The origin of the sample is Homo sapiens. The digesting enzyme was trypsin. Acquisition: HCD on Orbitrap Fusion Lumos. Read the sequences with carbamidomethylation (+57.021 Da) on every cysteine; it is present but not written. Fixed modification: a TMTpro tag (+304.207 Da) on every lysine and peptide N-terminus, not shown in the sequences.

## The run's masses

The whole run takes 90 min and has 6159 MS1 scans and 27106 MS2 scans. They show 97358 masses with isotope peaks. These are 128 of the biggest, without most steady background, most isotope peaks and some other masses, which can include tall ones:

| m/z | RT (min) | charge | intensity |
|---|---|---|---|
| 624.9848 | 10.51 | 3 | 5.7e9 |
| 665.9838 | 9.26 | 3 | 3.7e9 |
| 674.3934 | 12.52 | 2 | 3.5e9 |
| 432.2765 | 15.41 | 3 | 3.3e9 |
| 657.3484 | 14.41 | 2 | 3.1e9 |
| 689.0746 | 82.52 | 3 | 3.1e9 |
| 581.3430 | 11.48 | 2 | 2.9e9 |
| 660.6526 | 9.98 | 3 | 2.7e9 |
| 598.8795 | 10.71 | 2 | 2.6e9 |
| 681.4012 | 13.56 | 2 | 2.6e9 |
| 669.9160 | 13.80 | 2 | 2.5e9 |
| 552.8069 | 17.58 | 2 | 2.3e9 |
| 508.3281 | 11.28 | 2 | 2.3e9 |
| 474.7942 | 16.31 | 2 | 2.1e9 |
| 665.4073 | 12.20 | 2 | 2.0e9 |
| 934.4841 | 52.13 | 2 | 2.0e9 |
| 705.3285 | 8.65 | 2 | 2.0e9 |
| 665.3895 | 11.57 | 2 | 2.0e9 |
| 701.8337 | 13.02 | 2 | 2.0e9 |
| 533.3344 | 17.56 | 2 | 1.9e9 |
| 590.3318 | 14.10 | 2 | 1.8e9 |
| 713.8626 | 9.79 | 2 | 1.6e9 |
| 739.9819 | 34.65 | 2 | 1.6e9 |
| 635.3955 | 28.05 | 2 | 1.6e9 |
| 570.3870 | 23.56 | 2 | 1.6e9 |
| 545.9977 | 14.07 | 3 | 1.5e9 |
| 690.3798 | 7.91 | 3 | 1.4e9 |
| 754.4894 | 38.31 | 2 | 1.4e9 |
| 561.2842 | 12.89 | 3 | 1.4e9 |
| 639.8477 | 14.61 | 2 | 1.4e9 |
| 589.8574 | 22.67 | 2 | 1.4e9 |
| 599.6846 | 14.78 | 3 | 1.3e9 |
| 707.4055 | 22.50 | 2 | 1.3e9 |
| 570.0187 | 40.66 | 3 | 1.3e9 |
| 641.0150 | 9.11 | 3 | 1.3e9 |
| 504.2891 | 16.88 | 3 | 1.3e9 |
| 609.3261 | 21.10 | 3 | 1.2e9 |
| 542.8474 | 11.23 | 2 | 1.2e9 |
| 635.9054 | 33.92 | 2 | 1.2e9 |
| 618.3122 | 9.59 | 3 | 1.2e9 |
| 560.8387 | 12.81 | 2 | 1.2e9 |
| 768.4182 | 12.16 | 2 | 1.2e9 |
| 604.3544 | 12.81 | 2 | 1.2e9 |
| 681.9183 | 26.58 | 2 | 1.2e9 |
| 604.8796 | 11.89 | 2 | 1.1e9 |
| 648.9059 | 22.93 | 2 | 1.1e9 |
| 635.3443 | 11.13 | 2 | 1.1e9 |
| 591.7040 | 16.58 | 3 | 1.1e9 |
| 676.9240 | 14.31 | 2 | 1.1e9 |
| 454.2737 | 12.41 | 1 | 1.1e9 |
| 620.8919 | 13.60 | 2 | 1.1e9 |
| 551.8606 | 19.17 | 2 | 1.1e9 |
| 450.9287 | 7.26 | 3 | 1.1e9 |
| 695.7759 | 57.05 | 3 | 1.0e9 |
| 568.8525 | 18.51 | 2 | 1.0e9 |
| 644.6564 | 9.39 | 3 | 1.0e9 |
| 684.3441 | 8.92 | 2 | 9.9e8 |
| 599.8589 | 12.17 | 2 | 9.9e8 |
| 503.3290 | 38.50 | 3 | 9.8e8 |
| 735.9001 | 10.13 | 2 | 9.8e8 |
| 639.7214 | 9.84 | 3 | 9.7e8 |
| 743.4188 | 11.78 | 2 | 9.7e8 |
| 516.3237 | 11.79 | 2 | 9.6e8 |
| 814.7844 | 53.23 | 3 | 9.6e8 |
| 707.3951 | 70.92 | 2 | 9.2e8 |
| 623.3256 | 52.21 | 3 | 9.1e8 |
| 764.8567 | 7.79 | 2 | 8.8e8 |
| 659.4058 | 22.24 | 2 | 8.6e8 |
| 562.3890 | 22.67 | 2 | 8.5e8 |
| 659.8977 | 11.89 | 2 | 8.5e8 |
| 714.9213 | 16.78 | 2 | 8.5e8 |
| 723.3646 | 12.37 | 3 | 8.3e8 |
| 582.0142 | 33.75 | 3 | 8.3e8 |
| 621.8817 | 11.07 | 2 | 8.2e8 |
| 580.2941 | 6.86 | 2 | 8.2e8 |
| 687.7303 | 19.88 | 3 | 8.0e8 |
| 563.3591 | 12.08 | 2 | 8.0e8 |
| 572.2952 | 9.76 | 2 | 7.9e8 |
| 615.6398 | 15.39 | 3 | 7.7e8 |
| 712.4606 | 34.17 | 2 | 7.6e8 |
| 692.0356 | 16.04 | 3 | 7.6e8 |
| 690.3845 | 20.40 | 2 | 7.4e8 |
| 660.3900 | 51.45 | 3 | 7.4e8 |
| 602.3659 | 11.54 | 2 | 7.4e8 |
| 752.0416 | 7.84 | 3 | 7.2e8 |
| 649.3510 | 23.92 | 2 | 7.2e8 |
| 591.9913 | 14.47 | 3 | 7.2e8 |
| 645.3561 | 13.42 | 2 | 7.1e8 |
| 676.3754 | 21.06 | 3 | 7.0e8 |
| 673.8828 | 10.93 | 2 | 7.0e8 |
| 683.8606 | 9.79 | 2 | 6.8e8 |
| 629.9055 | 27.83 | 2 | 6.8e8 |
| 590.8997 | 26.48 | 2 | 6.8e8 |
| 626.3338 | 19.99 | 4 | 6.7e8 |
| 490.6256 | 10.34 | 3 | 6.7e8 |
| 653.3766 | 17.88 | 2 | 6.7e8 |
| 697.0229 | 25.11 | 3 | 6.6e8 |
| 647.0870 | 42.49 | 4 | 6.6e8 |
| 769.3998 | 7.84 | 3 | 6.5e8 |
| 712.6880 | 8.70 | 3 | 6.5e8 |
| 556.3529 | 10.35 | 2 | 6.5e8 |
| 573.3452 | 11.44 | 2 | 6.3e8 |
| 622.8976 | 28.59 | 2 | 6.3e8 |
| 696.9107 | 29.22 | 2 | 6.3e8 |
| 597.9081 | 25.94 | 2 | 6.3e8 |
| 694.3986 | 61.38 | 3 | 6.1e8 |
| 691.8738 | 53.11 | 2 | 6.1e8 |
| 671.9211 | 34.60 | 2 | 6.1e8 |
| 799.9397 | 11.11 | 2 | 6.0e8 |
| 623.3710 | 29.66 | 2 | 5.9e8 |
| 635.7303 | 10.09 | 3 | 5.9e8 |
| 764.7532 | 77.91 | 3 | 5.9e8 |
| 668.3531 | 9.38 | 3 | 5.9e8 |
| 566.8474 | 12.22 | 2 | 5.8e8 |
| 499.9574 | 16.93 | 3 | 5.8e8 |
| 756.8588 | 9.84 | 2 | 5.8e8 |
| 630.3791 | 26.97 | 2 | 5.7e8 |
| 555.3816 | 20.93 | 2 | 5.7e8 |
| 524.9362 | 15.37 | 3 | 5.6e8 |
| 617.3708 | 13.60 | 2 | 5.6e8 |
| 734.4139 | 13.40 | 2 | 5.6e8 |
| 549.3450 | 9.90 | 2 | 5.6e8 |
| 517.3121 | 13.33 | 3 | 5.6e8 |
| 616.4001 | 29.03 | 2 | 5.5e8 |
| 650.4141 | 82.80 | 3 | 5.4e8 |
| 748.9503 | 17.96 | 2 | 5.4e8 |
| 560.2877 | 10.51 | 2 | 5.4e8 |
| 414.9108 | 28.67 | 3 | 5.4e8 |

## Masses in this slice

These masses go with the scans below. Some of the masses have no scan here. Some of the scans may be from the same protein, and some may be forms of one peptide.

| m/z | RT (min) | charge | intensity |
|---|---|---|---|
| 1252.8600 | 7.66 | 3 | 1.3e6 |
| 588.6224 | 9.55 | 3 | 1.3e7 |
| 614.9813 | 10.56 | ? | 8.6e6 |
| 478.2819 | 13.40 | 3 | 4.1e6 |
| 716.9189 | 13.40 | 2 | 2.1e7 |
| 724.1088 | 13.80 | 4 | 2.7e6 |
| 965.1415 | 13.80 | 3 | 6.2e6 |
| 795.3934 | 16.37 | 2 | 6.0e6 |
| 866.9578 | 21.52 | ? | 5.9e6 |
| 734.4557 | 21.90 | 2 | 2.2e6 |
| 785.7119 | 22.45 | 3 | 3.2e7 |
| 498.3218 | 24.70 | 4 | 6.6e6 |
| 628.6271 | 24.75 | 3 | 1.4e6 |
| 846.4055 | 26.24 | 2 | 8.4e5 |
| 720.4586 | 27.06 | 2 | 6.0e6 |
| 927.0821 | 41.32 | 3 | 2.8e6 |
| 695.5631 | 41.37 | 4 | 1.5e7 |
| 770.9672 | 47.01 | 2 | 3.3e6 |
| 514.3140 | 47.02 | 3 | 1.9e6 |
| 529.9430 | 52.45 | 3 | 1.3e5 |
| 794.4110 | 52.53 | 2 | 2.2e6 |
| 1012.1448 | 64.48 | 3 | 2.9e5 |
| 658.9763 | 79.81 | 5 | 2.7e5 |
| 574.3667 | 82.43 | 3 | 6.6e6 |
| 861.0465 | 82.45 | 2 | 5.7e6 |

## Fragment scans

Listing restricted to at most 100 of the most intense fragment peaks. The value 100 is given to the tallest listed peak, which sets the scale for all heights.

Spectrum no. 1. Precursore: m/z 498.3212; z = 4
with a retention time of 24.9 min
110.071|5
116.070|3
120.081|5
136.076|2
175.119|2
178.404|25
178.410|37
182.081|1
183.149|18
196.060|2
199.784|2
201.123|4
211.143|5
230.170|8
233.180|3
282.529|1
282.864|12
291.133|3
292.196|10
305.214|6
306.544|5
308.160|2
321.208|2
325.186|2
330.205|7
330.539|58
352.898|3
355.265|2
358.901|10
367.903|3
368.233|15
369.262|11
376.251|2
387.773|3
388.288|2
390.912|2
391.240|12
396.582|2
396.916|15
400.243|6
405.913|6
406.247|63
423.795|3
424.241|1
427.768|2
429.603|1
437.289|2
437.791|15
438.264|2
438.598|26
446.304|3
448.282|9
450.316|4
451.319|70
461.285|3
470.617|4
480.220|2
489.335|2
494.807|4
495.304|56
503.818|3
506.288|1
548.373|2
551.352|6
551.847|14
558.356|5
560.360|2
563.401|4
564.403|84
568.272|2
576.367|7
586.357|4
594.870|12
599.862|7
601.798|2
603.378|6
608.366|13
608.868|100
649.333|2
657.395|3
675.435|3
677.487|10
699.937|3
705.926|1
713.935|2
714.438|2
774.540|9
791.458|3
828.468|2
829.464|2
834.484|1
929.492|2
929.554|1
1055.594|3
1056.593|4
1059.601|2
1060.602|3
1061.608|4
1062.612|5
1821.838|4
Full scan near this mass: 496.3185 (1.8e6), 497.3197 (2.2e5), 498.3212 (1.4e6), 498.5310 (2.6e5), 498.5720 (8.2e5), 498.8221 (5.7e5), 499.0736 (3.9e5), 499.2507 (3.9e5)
Annotation:
451.319	y1 +K
564.403	y2 +I
677.487	y3 +L
774.540	y4 +P
387.773	y4++
369.262	b1++ +K
437.791	b2++ +H
292.196	b2+++
495.304	b3++ +D
330.539	b3+++
551.847	b4++ +L
368.233	b4+++
608.868	b5++ +N
406.247	b5+++
657.395	b6++ +P
438.598	b6+++
713.935	b7++ +L
599.862	b5-H2O++
183.149	internal PL-CO
211.143	internal PL
325.186	internal LNP
480.220	internal HDLN
110.071	immonium H
305.214	tag ion
714.438	b7++ isotope
Proposed sequence: KHDLNPLIK
Estimated confidence: very high
Protein: Cation-independent mannose-6-phosphate receptor (IGF2R, P11717)

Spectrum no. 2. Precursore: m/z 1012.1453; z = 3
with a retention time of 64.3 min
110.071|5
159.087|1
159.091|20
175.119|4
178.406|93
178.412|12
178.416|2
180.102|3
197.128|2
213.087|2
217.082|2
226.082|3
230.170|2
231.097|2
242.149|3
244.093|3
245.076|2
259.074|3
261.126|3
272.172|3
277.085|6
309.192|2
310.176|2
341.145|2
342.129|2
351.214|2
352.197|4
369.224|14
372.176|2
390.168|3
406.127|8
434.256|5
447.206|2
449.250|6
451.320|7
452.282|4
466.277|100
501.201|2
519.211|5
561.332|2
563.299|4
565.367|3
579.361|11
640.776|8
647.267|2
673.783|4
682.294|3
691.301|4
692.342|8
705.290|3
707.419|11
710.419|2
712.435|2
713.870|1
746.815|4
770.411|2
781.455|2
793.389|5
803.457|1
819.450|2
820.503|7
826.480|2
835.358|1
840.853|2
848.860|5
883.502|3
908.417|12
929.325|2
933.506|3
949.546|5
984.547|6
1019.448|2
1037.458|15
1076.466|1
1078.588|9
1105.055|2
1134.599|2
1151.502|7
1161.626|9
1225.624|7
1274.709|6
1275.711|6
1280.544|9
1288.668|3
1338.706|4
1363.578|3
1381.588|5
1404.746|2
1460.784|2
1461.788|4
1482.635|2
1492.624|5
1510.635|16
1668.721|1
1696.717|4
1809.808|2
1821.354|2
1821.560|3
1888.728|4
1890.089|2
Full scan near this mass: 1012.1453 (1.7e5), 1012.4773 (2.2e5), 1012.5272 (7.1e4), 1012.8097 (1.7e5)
Annotation:
175.119	y1 +R
272.172	y2 +P
369.224	y3 +P
466.277	y4 +P
579.361	y5 +L
707.419	y6 +Q
820.503	y7 +I
949.546	y8 +E
1078.588	y9 +E
1225.624	y10 +M(ox)
1338.706	y11 +L
434.256	b1 +E
563.299	b2 +E
692.342	b3 +E
793.389	b4 +T
908.417	b5 +D
1037.458	b6 +E
1151.502	b7 +N
1280.544	b8 +E
1381.588	b9 +T
1510.635	b10 +E
1696.717	b11 +W
1809.808	b12 +L
351.214	y3-H2O
352.197	y3-NH3
449.250	y4-NH3
1161.626	y10-CH4SO
1274.709	y11-CH4SO
1460.784	y12-CH4SO
1019.448	b6-H2O
1363.578	b9-H2O
1492.624	b10-H2O
1482.635	a10
1668.721	a11
213.087	internal ET-H2O
217.082	internal TD
226.082	internal EN-H2O
231.097	internal ET
242.149	internal IQ
244.093	internal EN
245.076	internal DE
259.074	internal M(ox)E-H2O
261.126	internal LM(ox)
277.085	internal M(ox)E
372.176	internal EEI
390.168	internal LM(ox)E
406.127	internal M(ox)EE
447.206	internal WLM(ox)
519.211	internal LM(ox)EE
159.091	immonium W
1275.711	y11-CH4SO isotope
Proposed sequence: EEETDENETEWLM(ox)EEIQLPPPR
Estimated confidence: very high
Protein: Cation-independent mannose-6-phosphate receptor (IGF2R, P11717)

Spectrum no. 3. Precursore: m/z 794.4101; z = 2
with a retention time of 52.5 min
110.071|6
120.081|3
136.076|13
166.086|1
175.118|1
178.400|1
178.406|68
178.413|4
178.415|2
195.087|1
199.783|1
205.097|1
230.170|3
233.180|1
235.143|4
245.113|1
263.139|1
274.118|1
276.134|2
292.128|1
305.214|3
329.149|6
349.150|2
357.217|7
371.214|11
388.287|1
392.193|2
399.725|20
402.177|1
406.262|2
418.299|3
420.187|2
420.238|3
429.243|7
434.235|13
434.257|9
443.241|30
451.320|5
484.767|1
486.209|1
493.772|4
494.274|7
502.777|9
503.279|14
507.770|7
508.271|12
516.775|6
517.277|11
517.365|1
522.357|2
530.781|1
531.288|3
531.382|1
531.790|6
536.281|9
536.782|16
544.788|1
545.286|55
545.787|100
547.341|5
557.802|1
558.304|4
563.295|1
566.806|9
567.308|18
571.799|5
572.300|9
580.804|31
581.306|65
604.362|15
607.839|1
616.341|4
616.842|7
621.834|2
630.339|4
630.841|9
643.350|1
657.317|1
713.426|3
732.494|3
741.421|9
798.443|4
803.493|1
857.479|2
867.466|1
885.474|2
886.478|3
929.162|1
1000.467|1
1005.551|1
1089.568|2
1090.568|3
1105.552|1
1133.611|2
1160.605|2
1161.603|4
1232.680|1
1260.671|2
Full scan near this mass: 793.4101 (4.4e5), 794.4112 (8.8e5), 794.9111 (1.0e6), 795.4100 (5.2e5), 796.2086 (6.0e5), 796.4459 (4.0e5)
Annotation:
166.086	y1 +F
329.149	y2 +Y
434.257	b1 +E
547.341	b2 +I
604.362	b3 +G
741.421	b4 +H
798.443	b5 +G
885.474	b6 +S
443.241	b6++
516.775	b7++ +F
1089.568	b8 +G
545.286	b8++
1160.605	b9 +A
580.804	b9++
630.339	b10++ +V
867.466	b6-H2O
434.235	b6-H2O++
507.770	b7-H2O++
536.281	b8-H2O++
571.799	b9-H2O++
406.262	a1
713.426	a4
857.479	a6
274.118	internal GSF-H2O
276.134	internal FGA
292.128	internal GSF
349.150	internal GSFG
110.071	immonium H
120.081	immonium F
136.076	immonium Y
305.214	tag ion
Proposed sequence: EIGHGSFGAVYF
Estimated confidence: very high
Protein: Serine/threonine-protein kinase TAO2 (TAOK2, Q9UL54) (or a close relative)

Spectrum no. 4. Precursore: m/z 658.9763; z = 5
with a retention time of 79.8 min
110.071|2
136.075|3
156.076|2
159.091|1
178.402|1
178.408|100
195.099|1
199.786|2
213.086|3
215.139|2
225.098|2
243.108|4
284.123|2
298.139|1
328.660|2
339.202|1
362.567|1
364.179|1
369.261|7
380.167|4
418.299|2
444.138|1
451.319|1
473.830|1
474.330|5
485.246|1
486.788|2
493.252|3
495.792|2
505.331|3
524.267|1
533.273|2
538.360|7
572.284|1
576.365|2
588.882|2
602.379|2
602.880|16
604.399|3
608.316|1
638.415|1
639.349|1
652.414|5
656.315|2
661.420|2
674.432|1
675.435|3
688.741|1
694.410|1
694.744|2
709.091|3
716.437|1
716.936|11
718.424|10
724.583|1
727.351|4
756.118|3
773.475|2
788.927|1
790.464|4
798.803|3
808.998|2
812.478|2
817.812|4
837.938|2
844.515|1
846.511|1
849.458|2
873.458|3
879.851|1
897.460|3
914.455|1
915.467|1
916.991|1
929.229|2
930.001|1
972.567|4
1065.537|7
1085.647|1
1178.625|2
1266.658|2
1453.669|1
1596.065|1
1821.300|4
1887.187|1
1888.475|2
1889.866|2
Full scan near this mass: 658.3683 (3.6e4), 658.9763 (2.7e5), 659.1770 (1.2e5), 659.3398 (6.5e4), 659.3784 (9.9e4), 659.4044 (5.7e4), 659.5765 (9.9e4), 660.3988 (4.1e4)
Annotation:
156.076	y1 +H
243.108	y2 +S
380.167	y3 +H
493.252	y4 +L
656.315	y5 +Y
328.660	y5++
727.351	y6 +A
364.179	y6++
897.460	y8 +GL
1266.658	y12
837.938	y16++
873.458	y17++ +A
930.001	y18++ +I
369.261	b1++ +K
474.330	b3++ +PL
538.360	b4++ +Q
602.880	b5++ +E
652.414	b6++ +V
716.936	b7++ +E
773.475	b8++ +I
808.998	b9++ +A
844.515	b10++ +A
694.744	b14+++
718.424	b15+++ +A
756.118	b16+++ +L
798.803	b17+++ +Q
817.812	b18+++ +G
225.098	y2-H2O
339.202	internal PLQ
110.071	immonium H
136.075	immonium Y
Proposed sequence: KPLQEVEIAAVTHGALQGLAYLHSH
Estimated confidence: very high
Protein: Serine/threonine-protein kinase TAO2 (TAOK2, Q9UL54)

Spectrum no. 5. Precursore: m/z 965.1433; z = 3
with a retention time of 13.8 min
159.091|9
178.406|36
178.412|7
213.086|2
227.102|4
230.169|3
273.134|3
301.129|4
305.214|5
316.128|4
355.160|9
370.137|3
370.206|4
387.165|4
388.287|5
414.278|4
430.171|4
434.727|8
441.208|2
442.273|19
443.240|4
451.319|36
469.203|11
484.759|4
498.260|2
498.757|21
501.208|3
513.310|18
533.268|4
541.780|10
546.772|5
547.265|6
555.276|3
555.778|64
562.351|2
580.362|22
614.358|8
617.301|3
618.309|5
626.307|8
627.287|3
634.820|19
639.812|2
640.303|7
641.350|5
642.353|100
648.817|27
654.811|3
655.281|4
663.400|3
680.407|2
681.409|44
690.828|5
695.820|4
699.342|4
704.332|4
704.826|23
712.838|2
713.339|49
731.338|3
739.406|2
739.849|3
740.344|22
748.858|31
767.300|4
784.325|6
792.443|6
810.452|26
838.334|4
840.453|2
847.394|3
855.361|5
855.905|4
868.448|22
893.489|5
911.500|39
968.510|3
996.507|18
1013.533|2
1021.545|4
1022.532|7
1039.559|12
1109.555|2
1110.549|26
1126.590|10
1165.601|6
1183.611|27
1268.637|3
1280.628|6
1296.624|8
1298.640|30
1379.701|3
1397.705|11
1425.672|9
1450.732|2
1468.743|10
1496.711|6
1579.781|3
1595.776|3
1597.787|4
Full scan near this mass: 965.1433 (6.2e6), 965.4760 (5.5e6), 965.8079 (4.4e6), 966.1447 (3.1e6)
Annotation:
451.319	y1 +K
580.362	y2 +E
681.409	y3 +T
810.452	y4 +E
911.500	y5 +T
1039.559	y6 +Q
1126.590	y7 +S
1183.611	y8 +G
1298.640	y9 +D
1397.705	y10 +V
1468.743	y11 +A
1597.787	y12 +E
442.273	b1 +H
513.310	b2 +A
642.353	b3 +E
739.406	b4 +P
370.206	b4++
868.448	b5 +E
434.727	b5++
996.507	b6 +Q
498.757	b6++
1110.549	b7 +N
555.778	b7++
1296.624	b8 +W
648.817	b8++
1425.672	b9 +E
713.339	b9++
1496.711	b10 +A
748.858	b10++
1595.776	b11 +V
855.905	b12++ +D
562.351	y2-H2O
663.400	y3-H2O
792.443	y4-H2O
893.489	y5-H2O
1021.545	y6-H2O
1022.532	y6-NH3
1109.555	y7-NH3
1165.601	y8-H2O
1280.628	y9-H2O
1379.701	y10-H2O
1450.732	y11-H2O
1579.781	y12-H2O
546.772	b7-H2O++
547.265	b7-NH3++
639.812	b8-H2O++
640.303	b8-NH3++
704.332	b9-H2O++
704.826	b9-NH3++
739.849	b10-H2O++
740.344	b10-NH3++
847.394	b12-NH3++
414.278	a1
614.358	a3
840.453	a5
968.510	a6
1268.637	a8
227.102	internal EP
273.134	internal NW-CO
301.129	internal NW
316.128	internal WE
355.160	internal PEQ
387.165	internal WEA
430.171	internal NWE
469.203	internal PEQN
501.208	internal NWEA
655.281	internal PEQNW
784.325	internal PEQNWE
159.091	immonium W
305.214	tag ion
Proposed sequence: HAEPEQNWEAVDGSQTETEK
Estimated confidence: very high
Protein: Cation-independent mannose-6-phosphate receptor (IGF2R, P11717)

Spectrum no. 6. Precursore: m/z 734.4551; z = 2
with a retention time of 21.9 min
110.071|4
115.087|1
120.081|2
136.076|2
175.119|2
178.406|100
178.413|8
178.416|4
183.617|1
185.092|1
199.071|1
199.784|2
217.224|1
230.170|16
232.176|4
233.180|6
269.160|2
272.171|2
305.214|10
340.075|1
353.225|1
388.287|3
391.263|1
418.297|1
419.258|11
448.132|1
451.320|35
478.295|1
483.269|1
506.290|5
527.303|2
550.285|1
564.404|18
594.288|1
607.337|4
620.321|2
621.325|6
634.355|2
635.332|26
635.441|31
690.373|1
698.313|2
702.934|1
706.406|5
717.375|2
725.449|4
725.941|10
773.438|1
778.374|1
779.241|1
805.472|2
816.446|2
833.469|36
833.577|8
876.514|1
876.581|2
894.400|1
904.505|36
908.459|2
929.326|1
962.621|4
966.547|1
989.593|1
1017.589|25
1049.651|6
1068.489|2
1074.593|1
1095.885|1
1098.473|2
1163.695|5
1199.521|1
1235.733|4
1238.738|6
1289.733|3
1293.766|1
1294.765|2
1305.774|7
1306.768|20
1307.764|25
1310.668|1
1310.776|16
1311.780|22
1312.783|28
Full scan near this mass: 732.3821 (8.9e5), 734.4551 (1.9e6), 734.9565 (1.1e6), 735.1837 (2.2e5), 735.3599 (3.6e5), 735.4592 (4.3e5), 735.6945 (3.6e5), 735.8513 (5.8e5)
Annotation:
451.320	y1 +K
564.404	y2 +I
635.441	y3 +A
833.577	y5 +VV
962.621	y6 +E
1049.651	y7 +S
419.258	b1 +N
506.290	b2 +S
635.332	b3 +E
833.469	b5 +VV
904.505	b6 +A
1017.589	b7 +I
717.375	b4-NH3
816.446	b5-NH3
391.263	a1
478.295	a2
607.337	a3
805.472	a5
876.514	a6
989.593	a7
725.449	prec-H2O++
725.941	prec-NH3++
305.214	tag ion
Proposed sequence: NSEVVAIK
Estimated confidence: very high
Protein: Serine/threonine-protein kinase TAO2 (TAOK2, Q9UL54)

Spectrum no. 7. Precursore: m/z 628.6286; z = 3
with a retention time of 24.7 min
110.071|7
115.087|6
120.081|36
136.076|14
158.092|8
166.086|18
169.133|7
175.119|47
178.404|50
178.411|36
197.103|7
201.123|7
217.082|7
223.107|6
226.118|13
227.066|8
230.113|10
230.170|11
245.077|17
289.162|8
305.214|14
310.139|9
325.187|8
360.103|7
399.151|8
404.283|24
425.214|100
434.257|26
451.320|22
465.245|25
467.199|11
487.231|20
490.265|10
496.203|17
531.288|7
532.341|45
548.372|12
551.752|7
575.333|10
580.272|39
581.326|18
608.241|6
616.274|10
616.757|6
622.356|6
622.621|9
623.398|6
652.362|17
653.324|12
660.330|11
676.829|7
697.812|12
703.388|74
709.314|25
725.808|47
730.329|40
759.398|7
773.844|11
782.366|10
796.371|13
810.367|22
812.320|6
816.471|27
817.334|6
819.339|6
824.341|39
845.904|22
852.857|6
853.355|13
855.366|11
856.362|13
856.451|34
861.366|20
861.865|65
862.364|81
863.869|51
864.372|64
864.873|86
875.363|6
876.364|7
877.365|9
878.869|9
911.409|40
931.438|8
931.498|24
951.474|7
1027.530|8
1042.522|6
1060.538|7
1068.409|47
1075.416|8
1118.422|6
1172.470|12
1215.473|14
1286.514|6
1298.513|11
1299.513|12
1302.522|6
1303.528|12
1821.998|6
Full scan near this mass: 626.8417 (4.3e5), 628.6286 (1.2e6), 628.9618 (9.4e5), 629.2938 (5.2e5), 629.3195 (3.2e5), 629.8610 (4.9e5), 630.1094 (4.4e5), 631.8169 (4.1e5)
Annotation:
166.086	y1 +F
490.265	y4 +PQV
703.388	y6 +GR
816.471	y7 +I
931.498	y8 +D
1060.538	y9 +E
465.245	b1 +C
580.272	b2 +D
709.314	b3 +E
824.341	b4 +D
1068.409	b6 +ED
697.812	b9++ +IGR
810.367	b11++ +PQ
1042.522	y9-H2O
622.621	prec-H2O+++
325.187	internal PQV
360.103	internal DED
120.081	immonium F
305.214	tag ion
Proposed sequence: CDEDEDIGRPQVF
Estimated confidence: very high
Protein: Cation-independent mannose-6-phosphate receptor (IGF2R, P11717)

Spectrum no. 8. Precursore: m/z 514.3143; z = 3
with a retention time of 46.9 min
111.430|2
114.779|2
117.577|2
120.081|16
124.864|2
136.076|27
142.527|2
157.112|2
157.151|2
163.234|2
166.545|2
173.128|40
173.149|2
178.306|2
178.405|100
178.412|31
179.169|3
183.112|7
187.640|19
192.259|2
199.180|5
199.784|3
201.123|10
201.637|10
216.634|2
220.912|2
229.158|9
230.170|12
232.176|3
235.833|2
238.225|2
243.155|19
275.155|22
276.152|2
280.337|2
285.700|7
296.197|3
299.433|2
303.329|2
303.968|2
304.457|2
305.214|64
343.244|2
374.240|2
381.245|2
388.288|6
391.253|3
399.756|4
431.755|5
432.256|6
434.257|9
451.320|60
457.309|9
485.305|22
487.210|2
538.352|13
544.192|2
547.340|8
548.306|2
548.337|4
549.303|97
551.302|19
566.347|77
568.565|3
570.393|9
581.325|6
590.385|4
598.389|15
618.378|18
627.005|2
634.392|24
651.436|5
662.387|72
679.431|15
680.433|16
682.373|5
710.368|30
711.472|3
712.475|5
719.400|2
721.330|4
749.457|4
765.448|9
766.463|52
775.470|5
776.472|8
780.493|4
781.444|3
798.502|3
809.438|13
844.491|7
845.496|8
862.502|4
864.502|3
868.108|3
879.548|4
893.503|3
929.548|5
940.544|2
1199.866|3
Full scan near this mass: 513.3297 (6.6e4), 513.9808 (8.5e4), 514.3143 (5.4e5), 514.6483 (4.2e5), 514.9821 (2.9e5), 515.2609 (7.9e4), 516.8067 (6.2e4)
Annotation:
451.320	y1 +K
566.347	y2 +D
679.431	y3 +L
766.463	y4 +S
879.548	y5 +I
549.303	b2 +PM(ox)
662.387	b3 +L
775.470	b4 +I
862.502	b5 +S
548.337	y2-H2O
485.305	b2-CH4SO
598.389	b3-CH4SO
711.472	b4-CH4SO
798.502	b5-CH4SO
844.491	b5-H2O
634.392	a3
305.214	tag ion
Proposed sequence: PM(ox)LISLDK
Estimated confidence: very high
Protein: Cation-independent mannose-6-phosphate receptor (IGF2R, P11717)

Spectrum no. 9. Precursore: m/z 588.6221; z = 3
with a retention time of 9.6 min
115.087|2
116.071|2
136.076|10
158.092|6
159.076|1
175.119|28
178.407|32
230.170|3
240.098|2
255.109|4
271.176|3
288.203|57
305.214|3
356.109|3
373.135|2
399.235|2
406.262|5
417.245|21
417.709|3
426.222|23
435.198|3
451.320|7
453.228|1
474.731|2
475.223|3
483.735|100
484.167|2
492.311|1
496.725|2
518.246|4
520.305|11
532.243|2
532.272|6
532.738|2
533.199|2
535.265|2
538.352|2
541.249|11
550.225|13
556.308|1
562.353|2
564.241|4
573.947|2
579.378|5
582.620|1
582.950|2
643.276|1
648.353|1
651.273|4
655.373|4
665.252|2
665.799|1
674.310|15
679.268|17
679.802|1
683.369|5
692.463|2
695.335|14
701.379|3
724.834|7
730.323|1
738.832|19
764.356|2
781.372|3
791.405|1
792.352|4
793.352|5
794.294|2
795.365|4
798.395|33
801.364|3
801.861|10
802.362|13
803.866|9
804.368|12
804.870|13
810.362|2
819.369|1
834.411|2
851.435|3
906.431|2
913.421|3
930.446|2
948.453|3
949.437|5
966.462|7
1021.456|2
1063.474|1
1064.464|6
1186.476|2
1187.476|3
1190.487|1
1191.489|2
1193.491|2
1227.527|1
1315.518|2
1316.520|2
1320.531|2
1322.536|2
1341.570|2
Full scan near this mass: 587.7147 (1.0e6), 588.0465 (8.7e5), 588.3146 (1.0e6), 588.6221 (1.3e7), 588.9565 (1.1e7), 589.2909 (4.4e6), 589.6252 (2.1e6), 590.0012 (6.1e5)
Annotation:
175.119	y1 +R
288.203	y2 +I
417.245	y3 +E
532.272	y4 +D
695.335	y5 +Y
851.435	y6 +R
426.222	y6++
966.462	y7 +D
483.735	y7++
541.249	y8++ +N(deam)
679.802	y10++ +NY
406.262	b1 +T
520.305	b2 +N
683.369	b3 +Y
798.395	b4 +N(deam)
913.421	b5 +D
535.265	b6++ +R
674.310	b8++ +YD
738.832	b9++ +E
158.092	y1-NH3
271.176	y2-NH3
399.235	y3-H2O
834.411	y6-NH3
417.709	y6-NH3++
948.453	y7-H2O
949.437	y7-NH3
474.731	y7-H2O++
475.223	y7-NH3++
1063.474	y8-H2O
1064.464	y8-NH3
532.243	y8-H2O++
532.738	y8-NH3++
1227.527	y9-NH3
1341.570	y10-NH3
781.372	b4-NH3
665.799	b8-NH3++
730.323	b9-NH3++
492.311	a2
655.373	a3
582.620	prec-H2O+++
582.950	prec-NH3+++
435.198	internal DRY
550.225	internal YN(deam)DR
564.241	internal RYDE
136.076	immonium Y
305.214	tag ion
Proposed sequence: TNYN(deam)DRYDEIR
Estimated confidence: very high
Protein: Large ribosomal subunit protein eL8 (RPL7A, P62424)

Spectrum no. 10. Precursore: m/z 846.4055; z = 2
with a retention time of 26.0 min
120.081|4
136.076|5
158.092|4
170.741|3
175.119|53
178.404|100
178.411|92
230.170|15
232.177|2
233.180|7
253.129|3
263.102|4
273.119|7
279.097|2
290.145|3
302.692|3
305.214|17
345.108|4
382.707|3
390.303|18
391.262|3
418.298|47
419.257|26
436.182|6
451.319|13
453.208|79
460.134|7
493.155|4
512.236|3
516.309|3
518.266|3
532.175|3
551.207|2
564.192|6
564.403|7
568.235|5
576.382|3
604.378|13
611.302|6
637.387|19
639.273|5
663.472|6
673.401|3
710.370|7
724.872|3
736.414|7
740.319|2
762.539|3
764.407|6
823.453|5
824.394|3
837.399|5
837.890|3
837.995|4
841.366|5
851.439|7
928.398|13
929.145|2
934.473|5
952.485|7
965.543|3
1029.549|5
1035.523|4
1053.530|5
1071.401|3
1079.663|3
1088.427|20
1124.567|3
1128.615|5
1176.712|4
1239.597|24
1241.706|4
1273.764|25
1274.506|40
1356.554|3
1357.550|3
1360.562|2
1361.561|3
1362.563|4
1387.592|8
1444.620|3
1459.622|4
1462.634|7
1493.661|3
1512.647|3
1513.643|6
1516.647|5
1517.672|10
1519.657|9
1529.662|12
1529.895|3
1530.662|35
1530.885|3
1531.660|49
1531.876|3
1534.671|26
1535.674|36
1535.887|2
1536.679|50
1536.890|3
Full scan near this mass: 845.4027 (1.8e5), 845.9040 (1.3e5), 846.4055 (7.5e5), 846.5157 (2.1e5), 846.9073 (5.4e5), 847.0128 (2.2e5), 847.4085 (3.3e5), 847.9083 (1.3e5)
Annotation:
175.119	y1 +R
290.145	y2 +D
453.208	y3 +Y
568.235	y4 +D
639.273	y5 +A
740.319	y6 +T
841.366	y7 +T
928.398	y8 +S
1088.427	y9 +C
1274.506	y10 +W
418.298	b1 +L
604.378	b2 +W
764.407	b3 +C
851.439	b4 +S
952.485	b5 +T
1053.530	b6 +T
1124.567	b7 +A
1239.597	b8 +D
158.092	y1-NH3
273.119	y2-NH3
436.182	y3-NH3
551.207	y4-NH3
1071.401	y9-NH3
934.473	b5-H2O
1035.523	b6-H2O
390.303	a1
576.382	a2
736.414	a3
837.399	prec-H2O++
837.890	prec-NH3++
136.076	immonium Y
305.214	tag ion
Proposed sequence: LWCSTTADYDR
Estimated confidence: very high
Protein: Cation-independent mannose-6-phosphate receptor (IGF2R, P11717)

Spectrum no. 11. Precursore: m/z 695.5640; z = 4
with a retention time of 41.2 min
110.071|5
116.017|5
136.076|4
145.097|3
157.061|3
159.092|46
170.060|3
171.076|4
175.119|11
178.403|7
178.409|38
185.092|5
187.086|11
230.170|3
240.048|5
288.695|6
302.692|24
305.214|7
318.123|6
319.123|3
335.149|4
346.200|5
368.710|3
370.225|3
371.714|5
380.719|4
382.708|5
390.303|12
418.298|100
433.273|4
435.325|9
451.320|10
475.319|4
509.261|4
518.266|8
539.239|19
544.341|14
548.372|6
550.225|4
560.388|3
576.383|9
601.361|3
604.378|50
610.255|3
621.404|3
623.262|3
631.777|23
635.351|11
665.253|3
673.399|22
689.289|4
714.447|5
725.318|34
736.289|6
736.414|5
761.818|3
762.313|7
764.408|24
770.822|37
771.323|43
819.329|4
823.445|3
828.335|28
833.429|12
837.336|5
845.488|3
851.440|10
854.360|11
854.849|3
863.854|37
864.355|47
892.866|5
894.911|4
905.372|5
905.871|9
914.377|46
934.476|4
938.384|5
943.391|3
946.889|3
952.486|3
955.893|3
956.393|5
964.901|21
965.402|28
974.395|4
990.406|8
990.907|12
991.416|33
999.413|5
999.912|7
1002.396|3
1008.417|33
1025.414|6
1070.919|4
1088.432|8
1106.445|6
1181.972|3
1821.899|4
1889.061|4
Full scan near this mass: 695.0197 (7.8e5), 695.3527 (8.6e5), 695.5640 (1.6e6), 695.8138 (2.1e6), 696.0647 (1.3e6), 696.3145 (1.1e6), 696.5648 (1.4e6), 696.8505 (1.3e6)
Compared with scan 10, this peptide measures about 1087.43 Da heavier. Recurring here: that scan's b1, b2, b3, b4, b5 and y1.
Annotation:
175.119	y1 +R
335.149	y2 +C
539.239	y4 +GF
725.318	y5 +W
854.360	y6 +E
991.416	y7 +H
1106.445	y8 +D
631.777	y9++ +R
689.289	y10++ +D
770.822	y11++ +Y
828.335	y12++ +D
863.854	y13++ +A
914.377	y14++ +T
964.901	y15++ +T
1008.417	y16++ +S
1088.432	y17++ +C
418.298	b1 +L
604.378	b2 +W
764.408	b3 +C
851.440	b4 +S
952.486	b5 +T
894.911	b12++
318.123	y2-NH3
837.336	y6-NH3
974.395	y7-NH3
623.262	y9-NH3++
761.818	y11-H2O++
762.313	y11-NH3++
819.329	y12-H2O++
854.849	y13-H2O++
905.372	y14-H2O++
905.871	y14-NH3++
955.893	y15-H2O++
956.393	y15-NH3++
999.413	y16-H2O++
999.912	y16-NH3++
833.429	b4-H2O
934.476	b5-H2O
390.303	a1
576.383	a2
736.414	a3
823.445	a4
550.225	internal DYDR
110.071	immonium H
136.076	immonium Y
159.092	immonium W
305.214	tag ion
771.323	y11++ isotope
864.355	y13++ isotope
965.402	y15++ isotope
Proposed sequence: LWCSTTADYDRDHEWGFCR
Estimated confidence: very high
Protein: Cation-independent mannose-6-phosphate receptor (IGF2R, P11717)

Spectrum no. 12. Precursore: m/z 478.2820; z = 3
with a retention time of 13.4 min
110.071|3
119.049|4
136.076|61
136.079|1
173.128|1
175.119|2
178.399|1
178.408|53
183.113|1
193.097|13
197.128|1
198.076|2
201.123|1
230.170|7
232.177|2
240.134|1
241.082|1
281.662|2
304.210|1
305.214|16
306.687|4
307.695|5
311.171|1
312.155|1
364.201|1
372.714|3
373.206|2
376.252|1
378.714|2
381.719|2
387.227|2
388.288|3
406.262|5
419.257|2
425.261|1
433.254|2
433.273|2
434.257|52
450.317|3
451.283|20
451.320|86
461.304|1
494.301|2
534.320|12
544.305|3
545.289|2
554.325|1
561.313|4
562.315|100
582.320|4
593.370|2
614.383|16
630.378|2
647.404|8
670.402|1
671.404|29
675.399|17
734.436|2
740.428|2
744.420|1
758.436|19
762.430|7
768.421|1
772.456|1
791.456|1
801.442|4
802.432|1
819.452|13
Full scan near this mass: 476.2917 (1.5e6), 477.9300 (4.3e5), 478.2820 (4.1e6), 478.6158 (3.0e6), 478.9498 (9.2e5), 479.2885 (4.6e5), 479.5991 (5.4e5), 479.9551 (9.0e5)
Annotation:
451.320	y1 +K
614.383	y2 +Y
307.695	y2++
671.404	y3 +G
758.436	y4 +S
434.257	b1 +E
562.315	b2 +Q
675.399	b3 +L
762.430	b4 +S
819.452	b5 +G
740.428	y4-H2O
544.305	b2-H2O
545.289	b2-NH3
744.420	b4-H2O
801.442	b5-H2O
802.432	b5-NH3
406.262	a1
534.320	a2
647.404	a3
734.436	a4
791.456	a5
173.128	internal LS-CO
183.113	internal LS-H2O
201.123	internal LS
136.076	immonium Y
305.214	tag ion
Proposed sequence: EQLSGYK
Estimated confidence: very high
Protein: Serine/threonine-protein kinase TAO2 (TAOK2, Q9UL54)

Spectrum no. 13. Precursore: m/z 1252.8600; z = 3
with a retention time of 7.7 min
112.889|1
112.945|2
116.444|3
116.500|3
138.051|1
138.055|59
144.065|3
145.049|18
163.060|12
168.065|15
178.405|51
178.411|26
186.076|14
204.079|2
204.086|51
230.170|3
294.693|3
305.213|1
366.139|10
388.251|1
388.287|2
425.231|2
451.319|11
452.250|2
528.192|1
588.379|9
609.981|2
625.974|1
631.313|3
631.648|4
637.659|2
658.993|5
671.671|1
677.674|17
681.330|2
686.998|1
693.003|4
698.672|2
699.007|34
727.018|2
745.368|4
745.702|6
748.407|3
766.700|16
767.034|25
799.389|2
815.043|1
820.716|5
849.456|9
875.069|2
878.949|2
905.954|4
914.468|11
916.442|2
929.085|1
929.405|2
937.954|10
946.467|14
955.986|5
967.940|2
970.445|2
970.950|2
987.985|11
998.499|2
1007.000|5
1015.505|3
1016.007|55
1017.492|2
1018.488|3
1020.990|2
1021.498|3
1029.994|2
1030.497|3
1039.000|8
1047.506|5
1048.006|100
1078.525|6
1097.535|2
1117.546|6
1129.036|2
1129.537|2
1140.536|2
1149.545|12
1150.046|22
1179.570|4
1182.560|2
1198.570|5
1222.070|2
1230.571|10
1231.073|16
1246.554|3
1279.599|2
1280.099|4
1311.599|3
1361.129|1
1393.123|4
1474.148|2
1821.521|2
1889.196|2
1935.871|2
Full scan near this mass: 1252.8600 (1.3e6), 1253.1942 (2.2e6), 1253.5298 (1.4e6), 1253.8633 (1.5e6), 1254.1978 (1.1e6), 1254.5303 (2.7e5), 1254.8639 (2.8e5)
Annotation:
451.319	y1 +K
588.379	y2 +H
294.693	y2++
748.407	y3 +C
849.456	y4 +T
425.231	y4++
1021.498	y6 +GD
1078.525	y7 +G
1179.570	y8 +T
452.250	b1 +M(ox)
946.467	y5-H2O
138.055	HexNAc fragment
144.065	HexNAc fragment
168.065	HexNAc-2H2O
186.076	HexNAc-H2O
204.086	HexNAc
366.139	HexHexNAc
528.192	Hex2HexNAc
631.313	Y0+++
699.007	Y1+++
766.700	Y2+++
820.716	Y3+++
1048.006	Y1++
1149.545	Y2++
1230.571	Y3++
1311.599	Y4++
305.213	tag ion
631.648	Y0+++ isotope
767.034	Y2+++ isotope
1150.046	Y2++ isotope
1231.073	Y3++ isotope
Proposed sequence: M(ox)N(HexNAc2Hex9)FTGGDTCHK
Estimated confidence: high
Protein: Cation-independent mannose-6-phosphate receptor (IGF2R, P11717)

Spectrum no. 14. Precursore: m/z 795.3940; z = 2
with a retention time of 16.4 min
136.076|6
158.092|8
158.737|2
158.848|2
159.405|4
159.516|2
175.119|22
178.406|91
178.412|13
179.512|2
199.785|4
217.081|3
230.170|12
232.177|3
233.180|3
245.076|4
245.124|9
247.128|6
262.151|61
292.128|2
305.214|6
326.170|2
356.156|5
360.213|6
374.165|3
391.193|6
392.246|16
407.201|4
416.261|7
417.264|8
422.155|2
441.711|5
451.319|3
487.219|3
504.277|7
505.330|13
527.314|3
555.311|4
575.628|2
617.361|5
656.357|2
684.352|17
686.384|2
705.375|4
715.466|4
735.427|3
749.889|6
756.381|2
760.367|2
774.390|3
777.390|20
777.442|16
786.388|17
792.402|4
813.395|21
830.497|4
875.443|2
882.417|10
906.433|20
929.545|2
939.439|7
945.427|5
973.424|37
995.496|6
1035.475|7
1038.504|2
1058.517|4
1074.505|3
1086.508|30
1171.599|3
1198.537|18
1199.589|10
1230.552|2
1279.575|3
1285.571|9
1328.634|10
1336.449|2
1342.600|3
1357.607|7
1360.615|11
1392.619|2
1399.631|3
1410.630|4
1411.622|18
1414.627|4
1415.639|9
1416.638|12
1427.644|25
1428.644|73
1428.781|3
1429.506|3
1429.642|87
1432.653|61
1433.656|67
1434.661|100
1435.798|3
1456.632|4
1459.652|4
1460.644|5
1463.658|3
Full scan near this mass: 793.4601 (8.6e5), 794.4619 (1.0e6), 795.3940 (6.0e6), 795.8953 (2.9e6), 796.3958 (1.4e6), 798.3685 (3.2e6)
Annotation:
175.119	y1 +R
262.151	y2 +S
391.193	y3 +E
504.277	y4 +I
617.361	y5 +I
777.390	y6 +C
906.433	y7 +E
1035.475	y8 +E
1198.537	y9 +Y
392.246	b1 +S
555.311	b2 +Y
684.352	b3 +E
813.395	b4 +E
973.424	b5 +C
1086.508	b6 +I
1199.589	b7 +I
1328.634	b8 +E
158.092	y1-NH3
245.124	y2-NH3
374.165	y3-NH3
760.367	y6-NH3
527.314	a2
656.357	a3
945.427	a5
1058.517	a6
1171.599	a7
786.388	prec-H2O++
422.155	internal YEE
136.076	immonium Y
305.214	tag ion
Proposed sequence: SYEECIIESR
Estimated confidence: very high
Protein: Cation-independent mannose-6-phosphate receptor (IGF2R, P11717)

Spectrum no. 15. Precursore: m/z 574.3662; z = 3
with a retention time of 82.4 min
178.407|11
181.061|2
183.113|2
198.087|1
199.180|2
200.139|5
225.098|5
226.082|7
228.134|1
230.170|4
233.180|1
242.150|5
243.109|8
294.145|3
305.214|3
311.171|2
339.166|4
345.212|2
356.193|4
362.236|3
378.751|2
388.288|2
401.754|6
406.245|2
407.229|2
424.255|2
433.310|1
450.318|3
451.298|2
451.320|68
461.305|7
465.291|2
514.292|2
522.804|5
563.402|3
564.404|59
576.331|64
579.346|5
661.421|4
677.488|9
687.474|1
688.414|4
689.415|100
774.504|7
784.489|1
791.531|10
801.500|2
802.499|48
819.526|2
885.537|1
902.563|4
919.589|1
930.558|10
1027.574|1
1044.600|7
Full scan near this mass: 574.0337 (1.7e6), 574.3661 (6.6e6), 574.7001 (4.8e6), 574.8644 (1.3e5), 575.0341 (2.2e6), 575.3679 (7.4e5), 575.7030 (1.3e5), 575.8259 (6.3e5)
Annotation:
451.320	y1 +K
564.404	y2 +I
677.488	y3 +L
791.531	y4 +N
919.589	y5 +Q
362.236	b1 +G
461.305	b2 +V
576.331	b3 +D
689.415	b4 +L
802.499	b5 +L
930.558	b6 +Q
1044.600	b7 +N
774.504	y4-NH3
902.563	y5-NH3
784.489	b5-H2O
1027.574	b7-NH3
433.310	a2
661.421	a4
200.139	internal NL-CO
228.134	internal NL
242.150	internal LQ
243.109	internal QN
356.193	internal LQN
305.214	tag ion
Proposed sequence: GVDLLQNLIK
Estimated confidence: very high
Protein: Arf-GAP with SH3 domain, ANK repeat and PH domain-containing protein 1 (ASAP1, Q9ULH1) (or a close relative)

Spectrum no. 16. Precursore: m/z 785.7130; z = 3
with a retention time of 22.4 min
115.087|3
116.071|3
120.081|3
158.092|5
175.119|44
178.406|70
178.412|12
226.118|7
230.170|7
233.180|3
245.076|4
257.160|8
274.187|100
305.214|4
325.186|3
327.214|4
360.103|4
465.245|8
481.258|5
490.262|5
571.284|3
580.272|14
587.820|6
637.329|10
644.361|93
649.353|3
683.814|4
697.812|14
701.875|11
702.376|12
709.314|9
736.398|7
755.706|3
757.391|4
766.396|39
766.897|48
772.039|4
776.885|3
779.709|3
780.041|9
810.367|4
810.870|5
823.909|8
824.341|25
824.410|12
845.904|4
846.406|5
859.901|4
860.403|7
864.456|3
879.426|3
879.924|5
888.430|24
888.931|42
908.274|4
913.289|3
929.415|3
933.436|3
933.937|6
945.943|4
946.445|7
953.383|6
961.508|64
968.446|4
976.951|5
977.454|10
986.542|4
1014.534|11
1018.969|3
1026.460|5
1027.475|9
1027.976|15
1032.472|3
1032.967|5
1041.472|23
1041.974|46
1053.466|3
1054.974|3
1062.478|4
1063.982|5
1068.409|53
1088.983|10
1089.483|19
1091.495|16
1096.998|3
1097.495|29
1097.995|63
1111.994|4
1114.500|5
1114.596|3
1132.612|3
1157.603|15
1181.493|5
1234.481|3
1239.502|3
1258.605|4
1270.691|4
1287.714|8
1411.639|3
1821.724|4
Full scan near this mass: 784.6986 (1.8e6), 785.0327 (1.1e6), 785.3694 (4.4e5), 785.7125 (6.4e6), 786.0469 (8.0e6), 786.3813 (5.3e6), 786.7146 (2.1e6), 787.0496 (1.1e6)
Against scan 7, the neutral mass is about 471.25 Da heavier. The peaks in common include that scan's b1, b2, b3, b4, b6, b9++ and b11++. Moved by the same mass: scan 7's y1 to 637.329 (y5 here), y4 to 961.508 (y8 here), y7 to 1287.714 (y11 here).
Annotation:
175.119	y1 +R
274.187	y2 +V
490.262	y4 +SE
637.329	y5 +F
736.398	y6 +V
864.456	y7 +Q
961.508	y8 +P
481.258	y8++
587.820	y10++ +GR
1287.714	y11 +I
644.361	y11++
701.875	y12++ +D
766.396	y13++ +E
823.909	y14++ +D
888.430	y15++ +E
945.943	y16++ +D
465.245	b1 +C
580.272	b2 +D
709.314	b3 +E
824.341	b4 +D
953.383	b5 +E
1068.409	b6 +D
1181.493	b7 +I
697.812	b9++ +GR
810.367	b11++ +PQ
859.901	b12++ +V
933.436	b13++ +F
976.951	b14++ +S
1041.472	b15++ +E
158.092	y1-NH3
257.160	y2-NH3
1157.603	y10-NH3
1270.691	y11-NH3
757.391	y13-H2O++
879.426	y15-H2O++
879.924	y15-NH3++
968.446	b14-NH3++
1032.472	b15-H2O++
1032.967	b15-NH3++
779.709	prec-H2O+++
780.041	prec-NH3+++
226.118	internal PQ
245.076	internal DE
325.186	internal PQV
327.214	internal IGR
360.103	internal DED
120.081	immonium F
305.214	tag ion
702.376	y12++ isotope
766.897	y13++ isotope
810.870	b11++ isotope
824.410	y14++ isotope
860.403	b12++ isotope
888.931	y15++ isotope
933.937	b13++ isotope
946.445	y16++ isotope
977.454	b14++ isotope
1041.974	b15++ isotope
Proposed sequence: CDEDEDIGRPQVFSEVR
Estimated confidence: very high
Protein: Cation-independent mannose-6-phosphate receptor (IGF2R, P11717)

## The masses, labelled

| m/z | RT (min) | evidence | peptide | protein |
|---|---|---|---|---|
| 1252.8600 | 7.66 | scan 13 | M(ox)N(HexNAc2Hex9)FTGGDTCHK | IGF2R |
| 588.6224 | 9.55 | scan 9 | TNYN(deam)DRYDEIR | RPL7A |
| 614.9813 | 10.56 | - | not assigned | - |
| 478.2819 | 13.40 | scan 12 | EQLSGYK | TAOK2 |
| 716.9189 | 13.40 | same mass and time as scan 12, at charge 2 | EQLSGYK | TAOK2 |
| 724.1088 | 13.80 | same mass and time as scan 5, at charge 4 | HAEPEQNWEAVDGSQTETEK | IGF2R |
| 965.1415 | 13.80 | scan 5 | HAEPEQNWEAVDGSQTETEK | IGF2R |
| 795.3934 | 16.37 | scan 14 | SYEECIIESR | IGF2R |
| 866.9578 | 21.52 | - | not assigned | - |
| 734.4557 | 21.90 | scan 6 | NSEVVAIK | TAOK2 |
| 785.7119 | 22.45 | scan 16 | CDEDEDIGRPQVFSEVR | IGF2R |
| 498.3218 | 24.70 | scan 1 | KHDLNPLIK | IGF2R |
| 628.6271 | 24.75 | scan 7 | CDEDEDIGRPQVF | IGF2R |
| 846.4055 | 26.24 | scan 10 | LWCSTTADYDR | IGF2R |
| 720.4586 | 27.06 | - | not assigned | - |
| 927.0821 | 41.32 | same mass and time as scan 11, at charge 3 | LWCSTTADYDRDHEWGFCR | IGF2R |
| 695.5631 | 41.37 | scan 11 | LWCSTTADYDRDHEWGFCR | IGF2R |
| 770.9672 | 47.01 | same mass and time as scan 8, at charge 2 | PM(ox)LISLDK | IGF2R |
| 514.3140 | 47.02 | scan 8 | PM(ox)LISLDK | IGF2R |
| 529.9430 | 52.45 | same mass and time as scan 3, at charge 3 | EIGHGSFGAVYF | TAOK2 (or a close relative) |
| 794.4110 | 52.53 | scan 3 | EIGHGSFGAVYF | TAOK2 (or a close relative) |
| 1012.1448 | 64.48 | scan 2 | EEETDENETEWLM(ox)EEIQLPPPR | IGF2R |
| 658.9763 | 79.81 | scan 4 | KPLQEVEIAAVTHGALQGLAYLHSH | TAOK2 |
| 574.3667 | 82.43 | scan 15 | GVDLLQNLIK | ASAP1 (or a close relative) |
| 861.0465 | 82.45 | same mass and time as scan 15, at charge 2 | GVDLLQNLIK | ASAP1 (or a close relative) |

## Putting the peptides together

- Scans 1, 2, 5, 7, 8, 10, 11, 13, 14 and 16: 10 peptides of Cation-independent mannose-6-phosphate receptor (IGF2R, P11717). These scans cover residues 183-191, 492-511, 1311-1321, 1624-1631, 1913-1922, 1925-1943, 1957-1973 and 2359-2380 of its 2491 residues.
- Scans 3, 4, 6 and 12: 4 peptides of Serine/threonine-protein kinase TAO2 (TAOK2, Q9UL54). These scans cover residues 33-44, 50-57, 121-145 and 490-496 of its 1235 residues. 1 of the peptides could also come from a close relative.